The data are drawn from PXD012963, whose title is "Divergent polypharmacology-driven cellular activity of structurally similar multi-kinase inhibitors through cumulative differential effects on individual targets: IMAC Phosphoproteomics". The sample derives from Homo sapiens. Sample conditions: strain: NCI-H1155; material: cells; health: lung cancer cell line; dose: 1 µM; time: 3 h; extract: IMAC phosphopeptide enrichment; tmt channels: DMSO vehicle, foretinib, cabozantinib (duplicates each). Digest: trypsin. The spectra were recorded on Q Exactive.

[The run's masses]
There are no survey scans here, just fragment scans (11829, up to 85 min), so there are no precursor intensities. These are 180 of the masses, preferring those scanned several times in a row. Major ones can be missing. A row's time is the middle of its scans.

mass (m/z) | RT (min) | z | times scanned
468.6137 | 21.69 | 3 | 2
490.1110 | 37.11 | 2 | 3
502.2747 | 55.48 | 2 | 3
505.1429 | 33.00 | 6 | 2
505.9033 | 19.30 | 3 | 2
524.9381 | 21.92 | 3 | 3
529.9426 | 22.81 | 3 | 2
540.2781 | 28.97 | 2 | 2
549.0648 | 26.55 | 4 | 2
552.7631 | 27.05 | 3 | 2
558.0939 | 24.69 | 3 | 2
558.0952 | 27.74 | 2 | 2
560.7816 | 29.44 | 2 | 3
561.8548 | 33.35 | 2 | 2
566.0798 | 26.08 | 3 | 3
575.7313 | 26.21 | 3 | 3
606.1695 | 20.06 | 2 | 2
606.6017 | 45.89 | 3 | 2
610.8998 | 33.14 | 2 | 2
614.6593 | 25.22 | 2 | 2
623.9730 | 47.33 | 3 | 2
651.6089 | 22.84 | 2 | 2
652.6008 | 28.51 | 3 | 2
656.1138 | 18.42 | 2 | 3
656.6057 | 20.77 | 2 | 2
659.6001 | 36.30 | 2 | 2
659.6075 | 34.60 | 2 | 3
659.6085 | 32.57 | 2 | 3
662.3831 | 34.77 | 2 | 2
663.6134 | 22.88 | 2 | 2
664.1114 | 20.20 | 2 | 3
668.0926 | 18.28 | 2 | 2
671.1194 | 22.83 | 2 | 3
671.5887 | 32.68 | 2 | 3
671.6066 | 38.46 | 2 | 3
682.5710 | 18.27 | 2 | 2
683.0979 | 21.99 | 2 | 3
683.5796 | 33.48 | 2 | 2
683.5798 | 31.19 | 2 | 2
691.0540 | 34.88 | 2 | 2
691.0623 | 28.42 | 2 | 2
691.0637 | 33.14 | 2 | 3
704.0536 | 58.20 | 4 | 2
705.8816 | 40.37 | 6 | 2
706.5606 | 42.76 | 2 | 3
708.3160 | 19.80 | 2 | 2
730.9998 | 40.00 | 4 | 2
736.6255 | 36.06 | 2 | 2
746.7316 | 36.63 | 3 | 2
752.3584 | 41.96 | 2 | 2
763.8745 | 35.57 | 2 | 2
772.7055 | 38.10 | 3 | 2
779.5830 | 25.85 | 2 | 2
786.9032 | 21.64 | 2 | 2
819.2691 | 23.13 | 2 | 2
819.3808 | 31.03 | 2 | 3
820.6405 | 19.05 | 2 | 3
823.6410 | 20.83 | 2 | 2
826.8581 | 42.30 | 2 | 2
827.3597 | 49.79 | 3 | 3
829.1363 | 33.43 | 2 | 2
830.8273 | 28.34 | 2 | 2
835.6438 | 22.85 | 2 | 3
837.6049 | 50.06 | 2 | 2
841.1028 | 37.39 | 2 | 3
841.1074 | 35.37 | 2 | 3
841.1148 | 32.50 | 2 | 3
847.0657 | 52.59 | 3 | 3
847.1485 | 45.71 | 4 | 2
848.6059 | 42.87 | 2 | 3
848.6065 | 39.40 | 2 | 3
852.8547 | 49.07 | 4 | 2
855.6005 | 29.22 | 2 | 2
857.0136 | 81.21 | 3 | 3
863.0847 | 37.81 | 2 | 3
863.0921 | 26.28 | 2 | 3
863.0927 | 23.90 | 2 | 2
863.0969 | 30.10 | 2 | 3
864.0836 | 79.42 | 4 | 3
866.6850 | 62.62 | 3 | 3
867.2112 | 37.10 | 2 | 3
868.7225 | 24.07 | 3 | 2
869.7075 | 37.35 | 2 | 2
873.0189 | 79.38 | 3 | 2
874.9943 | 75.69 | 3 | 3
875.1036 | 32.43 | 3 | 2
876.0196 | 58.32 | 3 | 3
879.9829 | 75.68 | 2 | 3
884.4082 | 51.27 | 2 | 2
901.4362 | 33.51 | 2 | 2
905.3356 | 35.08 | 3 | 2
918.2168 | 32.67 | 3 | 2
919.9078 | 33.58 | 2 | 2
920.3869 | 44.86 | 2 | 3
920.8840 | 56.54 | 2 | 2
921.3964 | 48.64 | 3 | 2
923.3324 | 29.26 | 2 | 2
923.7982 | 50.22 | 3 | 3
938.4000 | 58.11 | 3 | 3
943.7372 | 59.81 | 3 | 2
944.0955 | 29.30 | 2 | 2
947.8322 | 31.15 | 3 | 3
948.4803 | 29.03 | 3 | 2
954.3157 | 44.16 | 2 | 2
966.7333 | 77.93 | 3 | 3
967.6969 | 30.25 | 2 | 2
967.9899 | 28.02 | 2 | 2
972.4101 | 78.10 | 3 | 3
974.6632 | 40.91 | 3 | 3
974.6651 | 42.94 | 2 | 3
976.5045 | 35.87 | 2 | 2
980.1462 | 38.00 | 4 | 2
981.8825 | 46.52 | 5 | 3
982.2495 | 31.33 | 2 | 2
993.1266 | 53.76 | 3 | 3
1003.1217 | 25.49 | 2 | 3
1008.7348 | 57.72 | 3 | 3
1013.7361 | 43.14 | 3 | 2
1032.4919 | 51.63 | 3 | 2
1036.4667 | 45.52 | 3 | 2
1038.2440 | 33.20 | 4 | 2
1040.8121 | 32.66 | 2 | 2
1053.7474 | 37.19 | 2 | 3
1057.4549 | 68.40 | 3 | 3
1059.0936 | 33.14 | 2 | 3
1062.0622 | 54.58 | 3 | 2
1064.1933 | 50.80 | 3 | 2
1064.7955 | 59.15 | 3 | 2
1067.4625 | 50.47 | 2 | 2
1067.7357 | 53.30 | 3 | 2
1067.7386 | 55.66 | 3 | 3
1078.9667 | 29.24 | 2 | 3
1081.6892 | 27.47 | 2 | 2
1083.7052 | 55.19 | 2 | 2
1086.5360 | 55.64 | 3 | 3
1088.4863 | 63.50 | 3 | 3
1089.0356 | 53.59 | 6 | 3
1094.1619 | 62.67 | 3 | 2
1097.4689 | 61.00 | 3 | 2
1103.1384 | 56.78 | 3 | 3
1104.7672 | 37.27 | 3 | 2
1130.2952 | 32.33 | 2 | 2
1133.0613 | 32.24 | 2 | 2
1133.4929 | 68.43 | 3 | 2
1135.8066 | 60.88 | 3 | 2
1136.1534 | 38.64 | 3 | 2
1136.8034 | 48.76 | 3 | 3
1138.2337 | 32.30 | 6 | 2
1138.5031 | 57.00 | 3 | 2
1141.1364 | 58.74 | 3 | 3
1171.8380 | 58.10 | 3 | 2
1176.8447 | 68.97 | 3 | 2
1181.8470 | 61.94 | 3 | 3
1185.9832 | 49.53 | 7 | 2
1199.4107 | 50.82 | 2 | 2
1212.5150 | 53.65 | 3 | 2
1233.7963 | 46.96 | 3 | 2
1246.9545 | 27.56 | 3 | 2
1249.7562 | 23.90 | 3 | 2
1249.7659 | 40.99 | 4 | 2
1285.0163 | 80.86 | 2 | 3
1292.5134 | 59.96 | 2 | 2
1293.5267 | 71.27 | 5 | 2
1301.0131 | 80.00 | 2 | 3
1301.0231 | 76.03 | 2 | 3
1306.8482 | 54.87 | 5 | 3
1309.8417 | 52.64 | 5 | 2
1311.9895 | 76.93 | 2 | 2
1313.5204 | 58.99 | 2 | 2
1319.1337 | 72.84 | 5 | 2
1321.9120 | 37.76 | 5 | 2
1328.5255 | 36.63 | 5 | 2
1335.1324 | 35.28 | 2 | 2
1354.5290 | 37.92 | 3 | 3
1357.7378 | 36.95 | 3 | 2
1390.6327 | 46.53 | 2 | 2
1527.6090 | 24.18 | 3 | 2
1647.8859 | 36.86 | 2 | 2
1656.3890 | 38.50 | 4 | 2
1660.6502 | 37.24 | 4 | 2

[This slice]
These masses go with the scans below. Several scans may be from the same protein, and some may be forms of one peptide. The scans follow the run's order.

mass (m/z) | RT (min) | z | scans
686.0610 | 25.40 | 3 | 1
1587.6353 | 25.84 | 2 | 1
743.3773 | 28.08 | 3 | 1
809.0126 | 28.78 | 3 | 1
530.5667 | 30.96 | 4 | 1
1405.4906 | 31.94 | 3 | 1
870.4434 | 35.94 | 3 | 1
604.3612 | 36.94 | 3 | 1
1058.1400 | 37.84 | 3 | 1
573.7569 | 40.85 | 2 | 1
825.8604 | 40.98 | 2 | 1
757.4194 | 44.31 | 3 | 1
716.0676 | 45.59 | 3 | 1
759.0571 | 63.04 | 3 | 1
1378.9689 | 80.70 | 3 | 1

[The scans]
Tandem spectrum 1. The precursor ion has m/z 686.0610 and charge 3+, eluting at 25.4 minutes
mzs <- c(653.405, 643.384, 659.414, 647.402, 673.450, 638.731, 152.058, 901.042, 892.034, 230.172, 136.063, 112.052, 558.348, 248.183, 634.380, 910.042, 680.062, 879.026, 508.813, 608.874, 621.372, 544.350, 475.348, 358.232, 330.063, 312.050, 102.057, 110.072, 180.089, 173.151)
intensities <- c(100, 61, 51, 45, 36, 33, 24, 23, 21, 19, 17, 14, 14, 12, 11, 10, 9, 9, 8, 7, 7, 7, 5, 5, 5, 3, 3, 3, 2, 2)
Peptide call: [+229.1629]-QSVDK[+229.1629]VTS[+79.9663]PTK[+229.1629]V
Probability correct: 0.98
What each peak is: y2 475.35 | y4 673.45 | b1 358.23 | b5^2 508.81 | b6^2 558.35 | b7^2 608.87 | b8-H3PO4^2 643.38 | precursor-H3PO4^3 653.41 | precursor-H2O^3 680.06 | intact tag 230.17

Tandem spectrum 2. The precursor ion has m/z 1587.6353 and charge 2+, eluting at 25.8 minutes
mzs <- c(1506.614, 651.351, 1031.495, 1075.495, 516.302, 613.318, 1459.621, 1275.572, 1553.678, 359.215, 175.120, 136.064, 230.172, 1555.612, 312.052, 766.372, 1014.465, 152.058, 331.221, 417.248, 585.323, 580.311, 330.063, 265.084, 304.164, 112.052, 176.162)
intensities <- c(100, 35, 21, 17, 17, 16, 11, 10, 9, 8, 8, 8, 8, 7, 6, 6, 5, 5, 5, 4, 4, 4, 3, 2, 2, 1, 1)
Peptide call: [+229.1629]-EGM[+15.9949]NPSYDEYADS[+79.9663]DEDQHDAYLER
Probability correct: 0.75
Could also be: [+229.1629]-EGM[+15.9949]NPS[+79.9663]YDEYADSDEDQHDAYLER [0.05]
What each peak is, taking the likeliest candidate: y1 175.12 | y2 304.16 | y3 417.25 | y4 580.31 | y5 651.35 | y6 766.37 | y8 1031.50 | y10 1275.57 | b1 359.22 | y8-NH3 1014.47 | y12-H3PO4 1459.62 | b4-CH4SO 613.32 | b8-CH4SO 1075.50 | b12-CH4SO 1553.68 | a1 331.22 | intact tag 230.17

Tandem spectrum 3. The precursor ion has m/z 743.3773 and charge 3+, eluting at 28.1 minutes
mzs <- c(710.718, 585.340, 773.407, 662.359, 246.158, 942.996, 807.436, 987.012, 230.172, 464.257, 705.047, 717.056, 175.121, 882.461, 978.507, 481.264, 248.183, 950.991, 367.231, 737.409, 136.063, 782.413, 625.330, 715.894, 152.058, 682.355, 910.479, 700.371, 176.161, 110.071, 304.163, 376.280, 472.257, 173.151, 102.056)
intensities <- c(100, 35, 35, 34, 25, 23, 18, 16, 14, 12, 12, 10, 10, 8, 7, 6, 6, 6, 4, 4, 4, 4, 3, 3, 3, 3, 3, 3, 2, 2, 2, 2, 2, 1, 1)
Peptide call: [+229.1629]-HNGSLS[+79.9663]PGLEARDPLEAR
Probability correct: 0.95
Could also be: [+229.1629]-HNGS[+79.9663]LSPGLEARDPLEAR [0.05]
What each peak is, taking the likeliest candidate: y1 175.12 | y2 246.16 | y5 585.34 | y6 700.37 | y8^2 464.26 | y12^2 662.36 | b1 367.23 | b4 625.33 | y6-H2O 682.36 | y8-NH3 910.48 | y17-H3PO4^2 882.46 | b4-H2O^2 304.16 | b6-H3PO4 807.44 | b8-H3PO4^2 481.26 | b12-H3PO4^2 715.89 | b13-H3PO4^2 773.41 | b16-H3PO4^2 943.00 | precursor-H3PO4^3 710.72 | imm. E 102.06 | imm. H 110.07 | intact tag 230.17

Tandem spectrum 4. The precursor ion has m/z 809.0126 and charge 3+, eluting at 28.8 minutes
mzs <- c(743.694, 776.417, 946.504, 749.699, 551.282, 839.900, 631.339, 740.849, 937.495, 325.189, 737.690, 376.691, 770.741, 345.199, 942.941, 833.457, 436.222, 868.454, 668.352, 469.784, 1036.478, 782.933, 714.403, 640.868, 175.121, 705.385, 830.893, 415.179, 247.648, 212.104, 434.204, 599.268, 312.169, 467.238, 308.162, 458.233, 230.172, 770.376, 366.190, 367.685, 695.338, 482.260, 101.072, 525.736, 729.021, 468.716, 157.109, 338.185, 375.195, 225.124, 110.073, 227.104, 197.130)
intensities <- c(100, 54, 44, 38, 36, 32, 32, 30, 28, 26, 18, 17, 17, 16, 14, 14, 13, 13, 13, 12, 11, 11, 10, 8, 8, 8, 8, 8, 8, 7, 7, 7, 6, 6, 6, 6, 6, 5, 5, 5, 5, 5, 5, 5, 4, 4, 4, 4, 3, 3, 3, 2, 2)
Peptide call: [+229.1629]-DHS[+79.9663]PTPSVFNS[+79.9663]DEERYR
Probability correct: 0.98
What each peak is: y1 175.12 | y2 338.19 | y3^2 247.65 | y4^2 312.17 | y5^2 376.69 | y6^2 434.20 | b1 345.20 | b2 482.26 | y1-H2O 157.11 | y5-H2O^2 367.69 | y7-H3PO4^2 468.72 | y8-H3PO4^2 525.74 | y9-H3PO4^2 599.27 | y12-H3PO4^2 740.85 | y14-H3PO4^2 839.90 | b3-H3PO4 551.28 | b5-H3PO4^2 375.20 | b5-H2O^2 415.18 | b7-H3PO4^2 467.24 | imm. H 110.07 | intact tag 230.17

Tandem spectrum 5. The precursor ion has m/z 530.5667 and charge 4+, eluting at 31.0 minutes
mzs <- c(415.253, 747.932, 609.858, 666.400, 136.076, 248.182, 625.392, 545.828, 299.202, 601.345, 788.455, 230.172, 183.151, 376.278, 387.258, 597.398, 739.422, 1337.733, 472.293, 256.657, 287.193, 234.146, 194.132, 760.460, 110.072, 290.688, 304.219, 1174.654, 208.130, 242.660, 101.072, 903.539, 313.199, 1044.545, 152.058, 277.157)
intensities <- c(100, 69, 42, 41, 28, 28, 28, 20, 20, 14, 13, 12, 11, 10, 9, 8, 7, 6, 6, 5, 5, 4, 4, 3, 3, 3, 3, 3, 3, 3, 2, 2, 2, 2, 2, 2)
Peptide call: [+229.1629]-ANPLYTEWILEAIK[+229.1629]
Probability correct: 0.50
What each peak is: y1 376.28 | y9^2 666.40 | y10^2 747.93 | b2 415.25 | b4 625.39 | b5 788.46 | y10-NH3^2 739.42 | a2 387.26 | a4 597.40 | a5 760.46 | int LY 277.16 | imm. Y 136.08 | intact tag 230.17

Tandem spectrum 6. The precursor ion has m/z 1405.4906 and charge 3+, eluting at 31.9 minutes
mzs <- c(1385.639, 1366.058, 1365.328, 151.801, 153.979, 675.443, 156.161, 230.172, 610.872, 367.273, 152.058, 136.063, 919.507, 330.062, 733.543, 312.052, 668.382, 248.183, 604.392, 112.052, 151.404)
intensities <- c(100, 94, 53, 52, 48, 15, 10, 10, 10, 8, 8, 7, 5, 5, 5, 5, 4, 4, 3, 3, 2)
Peptide call: unassigned

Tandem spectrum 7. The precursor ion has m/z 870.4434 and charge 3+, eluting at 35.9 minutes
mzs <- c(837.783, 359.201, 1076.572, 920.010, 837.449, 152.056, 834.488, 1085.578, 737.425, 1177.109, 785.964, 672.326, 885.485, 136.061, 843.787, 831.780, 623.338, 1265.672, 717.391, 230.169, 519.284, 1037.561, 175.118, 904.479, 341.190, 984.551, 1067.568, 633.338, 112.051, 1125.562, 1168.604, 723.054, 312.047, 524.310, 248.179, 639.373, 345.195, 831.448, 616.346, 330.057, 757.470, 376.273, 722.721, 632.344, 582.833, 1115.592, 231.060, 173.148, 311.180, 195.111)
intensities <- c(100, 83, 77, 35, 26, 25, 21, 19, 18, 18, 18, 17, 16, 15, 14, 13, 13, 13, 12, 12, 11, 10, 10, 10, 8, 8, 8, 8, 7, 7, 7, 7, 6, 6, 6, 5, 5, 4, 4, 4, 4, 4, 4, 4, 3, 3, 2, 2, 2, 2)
Peptide call: [+229.1629]-DGK[+229.1629]YDLDFK[+229.1629]S[+79.9663]PTDPSR selected as M+1
Probability correct: 0.80
What each peak is: y1 175.12 | y3 359.20 | y6 672.33 | b1 345.20 | b5 1037.56 | b5^2 519.28 | b7 1265.67 | b7^2 633.34 | b13^2 1125.56 | y3-H2O 341.19 | y9-H3PO4^2 623.34 | b10-H3PO4^2 920.01 | b13-H3PO4^2 1076.57 | precursor-H3PO4^3 837.45 | intact tag 230.17 | precursor-H3PO4^3 iso1 837.78

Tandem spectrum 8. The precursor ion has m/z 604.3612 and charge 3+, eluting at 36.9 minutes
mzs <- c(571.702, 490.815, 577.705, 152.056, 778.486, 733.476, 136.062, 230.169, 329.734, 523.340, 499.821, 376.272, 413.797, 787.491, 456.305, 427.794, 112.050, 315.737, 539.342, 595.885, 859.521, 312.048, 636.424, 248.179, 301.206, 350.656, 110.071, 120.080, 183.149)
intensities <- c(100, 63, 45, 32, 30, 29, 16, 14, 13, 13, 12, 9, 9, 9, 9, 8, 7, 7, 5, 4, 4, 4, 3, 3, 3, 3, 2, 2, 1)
Peptide call: [+229.1629]-AK[+229.1629]PVGS[+79.9663]PLFK[+229.1629]
Probability correct: 0.99
What each peak is: y1 376.27 | y2 523.34 | y3 636.42 | y4 733.48 | b1 301.21 | b2^2 329.73 | b4^2 427.79 | b5^2 456.31 | y6-H3PO4 859.52 | b6-H3PO4^2 490.82 | b7-H3PO4^2 539.34 | b8-H3PO4^2 595.89 | precursor-H3PO4^3 571.70 | imm. F 120.08 | intact tag 230.17

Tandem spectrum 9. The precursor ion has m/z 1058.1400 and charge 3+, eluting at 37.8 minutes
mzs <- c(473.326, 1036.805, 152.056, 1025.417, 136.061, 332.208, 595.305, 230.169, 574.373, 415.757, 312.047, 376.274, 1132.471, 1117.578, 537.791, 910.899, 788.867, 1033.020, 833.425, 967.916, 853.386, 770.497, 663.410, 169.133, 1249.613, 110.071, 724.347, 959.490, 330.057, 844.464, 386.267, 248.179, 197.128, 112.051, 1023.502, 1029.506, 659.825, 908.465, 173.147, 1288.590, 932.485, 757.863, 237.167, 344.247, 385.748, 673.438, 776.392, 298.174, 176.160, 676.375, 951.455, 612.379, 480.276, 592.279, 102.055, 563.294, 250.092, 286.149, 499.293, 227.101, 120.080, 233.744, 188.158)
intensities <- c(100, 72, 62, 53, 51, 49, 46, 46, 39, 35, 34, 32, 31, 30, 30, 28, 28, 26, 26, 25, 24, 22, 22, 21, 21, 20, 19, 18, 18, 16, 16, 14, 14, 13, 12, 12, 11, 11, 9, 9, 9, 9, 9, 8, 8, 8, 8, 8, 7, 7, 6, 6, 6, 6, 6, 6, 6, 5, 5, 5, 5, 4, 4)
Peptide call: [+229.1629]-QK[+229.1629]DEDDEEEEDDDVDTMLIM[+15.9949]QR
Probability correct: 0.98
What each peak is: y4 563.29 | y5 676.38 | y7 908.47 | b3^2 415.76 | b4^2 480.28 | b5^2 537.79 | b6^2 595.31 | b7^2 659.83 | b8^2 724.35 | b9^2 788.87 | b10^2 853.39 | b11^2 910.90 | y2-NH3 286.15 | y4-CH4SO 499.29 | y5-CH4SO 612.38 | y7-CH4SO 844.46 | y8-CH4SO 959.49 | precursor-CH4SO^3 1036.81 | imm. E 102.06 | intact tag 230.17

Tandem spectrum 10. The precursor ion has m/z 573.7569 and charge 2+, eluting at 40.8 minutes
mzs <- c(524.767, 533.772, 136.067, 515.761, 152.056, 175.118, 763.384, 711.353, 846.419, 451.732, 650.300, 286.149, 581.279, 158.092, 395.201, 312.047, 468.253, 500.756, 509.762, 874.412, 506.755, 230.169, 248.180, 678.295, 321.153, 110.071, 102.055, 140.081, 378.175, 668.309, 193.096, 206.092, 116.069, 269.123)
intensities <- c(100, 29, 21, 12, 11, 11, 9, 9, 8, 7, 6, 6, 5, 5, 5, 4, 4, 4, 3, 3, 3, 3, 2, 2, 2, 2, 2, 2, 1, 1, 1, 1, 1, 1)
Peptide call: [+42.0106]-SRLS[+79.9663]WGYR
Probability correct: 0.95
What each peak is: y1 175.12 | y3 395.20 | y4 581.28 | b2 286.15 | y1-NH3 158.09 | y2-NH3 321.15 | y3-NH3 378.18 | y5-H3PO4 650.30 | y6-H3PO4 763.38 | b2-NH3 269.12 | b4-H3PO4 468.25 | b6-H3PO4 711.35 | b7-H3PO4 874.41 | a1 102.06 | precursor-H3PO4^2 524.77

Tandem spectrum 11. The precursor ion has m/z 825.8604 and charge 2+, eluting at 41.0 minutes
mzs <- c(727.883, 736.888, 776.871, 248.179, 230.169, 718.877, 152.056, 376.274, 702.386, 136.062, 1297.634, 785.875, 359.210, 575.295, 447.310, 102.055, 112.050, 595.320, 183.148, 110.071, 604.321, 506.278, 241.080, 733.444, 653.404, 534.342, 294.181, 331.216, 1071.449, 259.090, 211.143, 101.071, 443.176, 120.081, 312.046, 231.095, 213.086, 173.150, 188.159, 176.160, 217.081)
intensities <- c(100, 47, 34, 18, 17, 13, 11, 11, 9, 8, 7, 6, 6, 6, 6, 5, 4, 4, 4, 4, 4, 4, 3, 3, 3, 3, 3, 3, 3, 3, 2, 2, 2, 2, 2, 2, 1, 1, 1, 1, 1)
Peptide call: [+229.1629]-EFS[+79.9663]GGS[+79.9663]YSAK[+229.1629]
Probability correct: 0.80
Could also be: [+229.1629]-EFS[+79.9663]GGSY[+79.9663]SAK[+229.1629] [0.10]
What each peak is, taking the likeliest candidate: y1 376.27 | y2 447.31 | y3 534.34 | b1 359.21 | b2 506.28 | b3-H3PO4 575.30 | a1 331.22 | precursor-H3PO4^2 776.87 | imm. E 102.06 | imm. F 120.08 | intact tag 230.17

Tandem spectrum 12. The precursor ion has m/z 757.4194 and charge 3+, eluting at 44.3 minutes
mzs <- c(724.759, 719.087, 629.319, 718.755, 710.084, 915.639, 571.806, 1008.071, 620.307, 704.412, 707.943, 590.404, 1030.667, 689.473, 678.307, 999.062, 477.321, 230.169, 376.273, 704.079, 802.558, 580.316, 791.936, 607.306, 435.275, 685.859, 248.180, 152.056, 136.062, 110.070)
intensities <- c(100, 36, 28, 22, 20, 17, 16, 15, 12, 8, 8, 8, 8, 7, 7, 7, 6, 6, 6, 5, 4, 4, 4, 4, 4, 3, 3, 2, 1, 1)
Peptide call: [+229.1629]-S[+79.9663]TSRDRLDDIIVLTK[+229.1629]
Probability correct: 0.60
Could also be: [+229.1629]-STS[+79.9663]RDRLDDIIVLTK[+229.1629] [0.25]; [+229.1629]-ST[+79.9663]SRDRLDDIIVLTK[+229.1629] [0.15]
What each peak is, taking the likeliest candidate: y1 376.27 | y2 477.32 | y3 590.40 | y4 689.47 | y5 802.56 | y6 915.64 | y7 1030.67 | y10^2 707.94 | b9^2 678.31 | b8-H3PO4^2 571.81 | b9-H3PO4^2 629.32 | b10-H3PO4^2 685.86 | b12-H3PO4^2 791.94 | precursor-H3PO4^3 724.76 | intact tag 230.17

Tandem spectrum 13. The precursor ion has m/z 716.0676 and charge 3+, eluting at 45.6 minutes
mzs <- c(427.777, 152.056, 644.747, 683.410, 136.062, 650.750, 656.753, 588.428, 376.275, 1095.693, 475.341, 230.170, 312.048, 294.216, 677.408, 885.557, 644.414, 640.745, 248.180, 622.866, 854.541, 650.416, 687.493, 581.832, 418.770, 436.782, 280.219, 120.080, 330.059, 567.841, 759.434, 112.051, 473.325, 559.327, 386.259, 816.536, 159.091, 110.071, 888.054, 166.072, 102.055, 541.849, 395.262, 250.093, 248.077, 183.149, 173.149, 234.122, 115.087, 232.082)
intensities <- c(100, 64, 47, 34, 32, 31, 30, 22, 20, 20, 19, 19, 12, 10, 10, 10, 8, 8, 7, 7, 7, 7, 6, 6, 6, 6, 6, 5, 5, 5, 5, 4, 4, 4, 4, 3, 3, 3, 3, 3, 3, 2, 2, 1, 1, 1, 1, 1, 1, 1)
Peptide call: [+229.1629]-K[+229.1629]PST[+79.9663]PLS[+79.9663]EVIVK[+229.1629] selected as M+1
Probability correct: 0.95
What each peak is: y1 376.28 | y2 475.34 | y3 588.43 | y4 687.49 | y5 816.54 | b1^2 294.22 | b3^2 386.26 | b6^2 581.83 | y6-H3PO4 885.56 | y8-H3PO4 1095.69 | b4-H3PO4 854.54 | b4-H3PO4^2 427.78 | imm. E 102.06 | intact tag 230.17

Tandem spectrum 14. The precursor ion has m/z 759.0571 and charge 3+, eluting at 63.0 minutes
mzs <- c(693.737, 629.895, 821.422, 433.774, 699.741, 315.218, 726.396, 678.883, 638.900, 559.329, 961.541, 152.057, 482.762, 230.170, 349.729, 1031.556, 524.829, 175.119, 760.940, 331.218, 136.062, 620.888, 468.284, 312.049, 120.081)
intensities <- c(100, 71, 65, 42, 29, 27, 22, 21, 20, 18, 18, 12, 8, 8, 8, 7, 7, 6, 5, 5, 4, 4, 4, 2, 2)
Peptide call: [+229.1629]-TLDFDPLLS[+79.9663]PAS[+79.9663]PK[+229.1629]R
Probability correct: 0.99
What each peak is: y1 175.12 | y3^2 315.22 | y6^2 482.76 | b1 331.22 | b3 559.33 | b5 821.42 | b7 1031.56 | y4-H3PO4^2 349.73 | y6-H3PO4^2 433.77 | y10-H3PO4^2 678.88 | precursor-H3PO4^3 726.40 | imm. F 120.08 | intact tag 230.17

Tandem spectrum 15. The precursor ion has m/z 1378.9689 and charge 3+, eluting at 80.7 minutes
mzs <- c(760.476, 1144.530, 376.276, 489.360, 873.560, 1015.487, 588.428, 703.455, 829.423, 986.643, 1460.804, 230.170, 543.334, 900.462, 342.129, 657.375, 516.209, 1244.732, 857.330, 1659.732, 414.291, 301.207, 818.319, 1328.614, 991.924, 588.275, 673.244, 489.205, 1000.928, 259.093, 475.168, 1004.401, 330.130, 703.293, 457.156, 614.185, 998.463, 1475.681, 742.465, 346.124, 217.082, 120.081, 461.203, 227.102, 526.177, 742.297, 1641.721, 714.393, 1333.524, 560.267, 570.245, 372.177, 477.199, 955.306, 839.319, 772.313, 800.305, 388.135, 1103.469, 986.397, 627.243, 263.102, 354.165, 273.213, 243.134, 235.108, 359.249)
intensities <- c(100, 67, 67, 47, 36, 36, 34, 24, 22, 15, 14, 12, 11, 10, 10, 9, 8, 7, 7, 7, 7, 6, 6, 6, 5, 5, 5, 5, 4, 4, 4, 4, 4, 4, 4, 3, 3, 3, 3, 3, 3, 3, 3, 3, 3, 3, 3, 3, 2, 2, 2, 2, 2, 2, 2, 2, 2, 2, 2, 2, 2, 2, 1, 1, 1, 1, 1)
Peptide call: [+229.1629]-ALENGDADEPSFS[+79.9663]DPEDFVDDVSEEELLGDVLK[+229.1629] selected as M+1
Probability correct: 0.98
What each peak is: y1 376.28 | y2 489.36 | y3 588.43 | y4 703.46 | y5 760.48 | y6 873.56 | y7 986.64 | y9 1244.73 | y11 1460.80 | b1 301.21 | b2 414.29 | b3 543.33 | b4 657.38 | b5 714.39 | b6 829.42 | b7 900.46 | b8 1015.49 | b9 1144.53 | b11 1328.61 | b12 1475.68 | y1-NH3 359.25 | y5-H2O 742.47 | b8-NH3 998.46 | b14-H3PO4 1659.73 | a1 273.21 | int SE 217.08 | int EP 227.10 | int SF 235.11 | int LE 243.13 | int EE 259.09 | int DF 263.10 | int VDD 330.13 | int DEP 342.13 | int SEE 346.12 | int EEL-H2O 354.17 | int EEL 372.18 | int EEE 388.14 | int DPED 457.16 | int EPSF 461.20 | int SEEE 475.17 | int DFVD 477.20 | int PSFS[+79.9663]D 614.19 | int PEDFVD 703.29 | imm. F 120.08 | intact tag 230.17

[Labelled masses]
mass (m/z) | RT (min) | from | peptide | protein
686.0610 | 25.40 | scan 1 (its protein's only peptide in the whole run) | [+229.1629]-QSVDK[+229.1629]VTS[+79.9663]PTK[+229.1629]V | CALD1 (rests on one peptide)
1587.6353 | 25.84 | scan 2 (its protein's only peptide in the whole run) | [+229.1629]-EGM[+15.9949]NPSYDEYADS[+79.9663]DEDQHDAYLER (site uncertain) | SSRP1 (rests on one peptide)
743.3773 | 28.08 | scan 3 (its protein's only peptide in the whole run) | [+229.1629]-HNGSLS[+79.9663]PGLEARDPLEAR (site uncertain) | TNKS1BP1 (rests on one peptide)
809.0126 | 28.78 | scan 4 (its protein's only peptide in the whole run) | [+229.1629]-DHS[+79.9663]PTPSVFNS[+79.9663]DEERYR | FIP1L1 (rests on one peptide)
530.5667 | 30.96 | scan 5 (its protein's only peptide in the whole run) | [+229.1629]-ANPLYTEWILEAIK[+229.1629] (uncertain) | KAT6A, if the peptide is right (rests on one peptide)
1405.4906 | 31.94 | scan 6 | unlabelled | -
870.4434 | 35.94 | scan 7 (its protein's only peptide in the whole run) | [+229.1629]-DGK[+229.1629]YDLDFK[+229.1629]S[+79.9663]PTDPSR selected as M+1 (uncertain) | ENO2, if the peptide is right (rests on one peptide)
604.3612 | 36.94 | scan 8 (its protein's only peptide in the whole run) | [+229.1629]-AK[+229.1629]PVGS[+79.9663]PLFK[+229.1629] | PHF3 (rests on one peptide)
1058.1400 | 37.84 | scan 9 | [+229.1629]-QK[+229.1629]DEDDEEEEDDDVDTMLIM[+15.9949]QR | AFDN
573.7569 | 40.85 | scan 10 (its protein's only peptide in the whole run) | [+42.0106]-SRLS[+79.9663]WGYR | CA13 (rests on one peptide)
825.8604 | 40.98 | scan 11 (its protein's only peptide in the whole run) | [+229.1629]-EFS[+79.9663]GGS[+79.9663]YSAK[+229.1629] (site uncertain) | CDC42BPA (rests on one peptide)
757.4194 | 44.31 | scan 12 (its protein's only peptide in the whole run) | [+229.1629]-S[+79.9663]TSRDRLDDIIVLTK[+229.1629] (site uncertain) | LYSMD3 (rests on one peptide)
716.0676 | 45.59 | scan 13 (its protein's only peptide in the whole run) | [+229.1629]-K[+229.1629]PST[+79.9663]PLS[+79.9663]EVIVK[+229.1629] selected as M+1 | TOPBP1 (rests on one peptide)
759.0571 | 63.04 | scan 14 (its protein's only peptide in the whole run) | [+229.1629]-TLDFDPLLS[+79.9663]PAS[+79.9663]PK[+229.1629]R | AKIRIN2 (rests on one peptide)
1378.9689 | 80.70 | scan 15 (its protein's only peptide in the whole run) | [+229.1629]-ALENGDADEPSFS[+79.9663]DPEDFVDDVSEEELLGDVLK[+229.1629] selected as M+1 | EIF3B (rests on one peptide)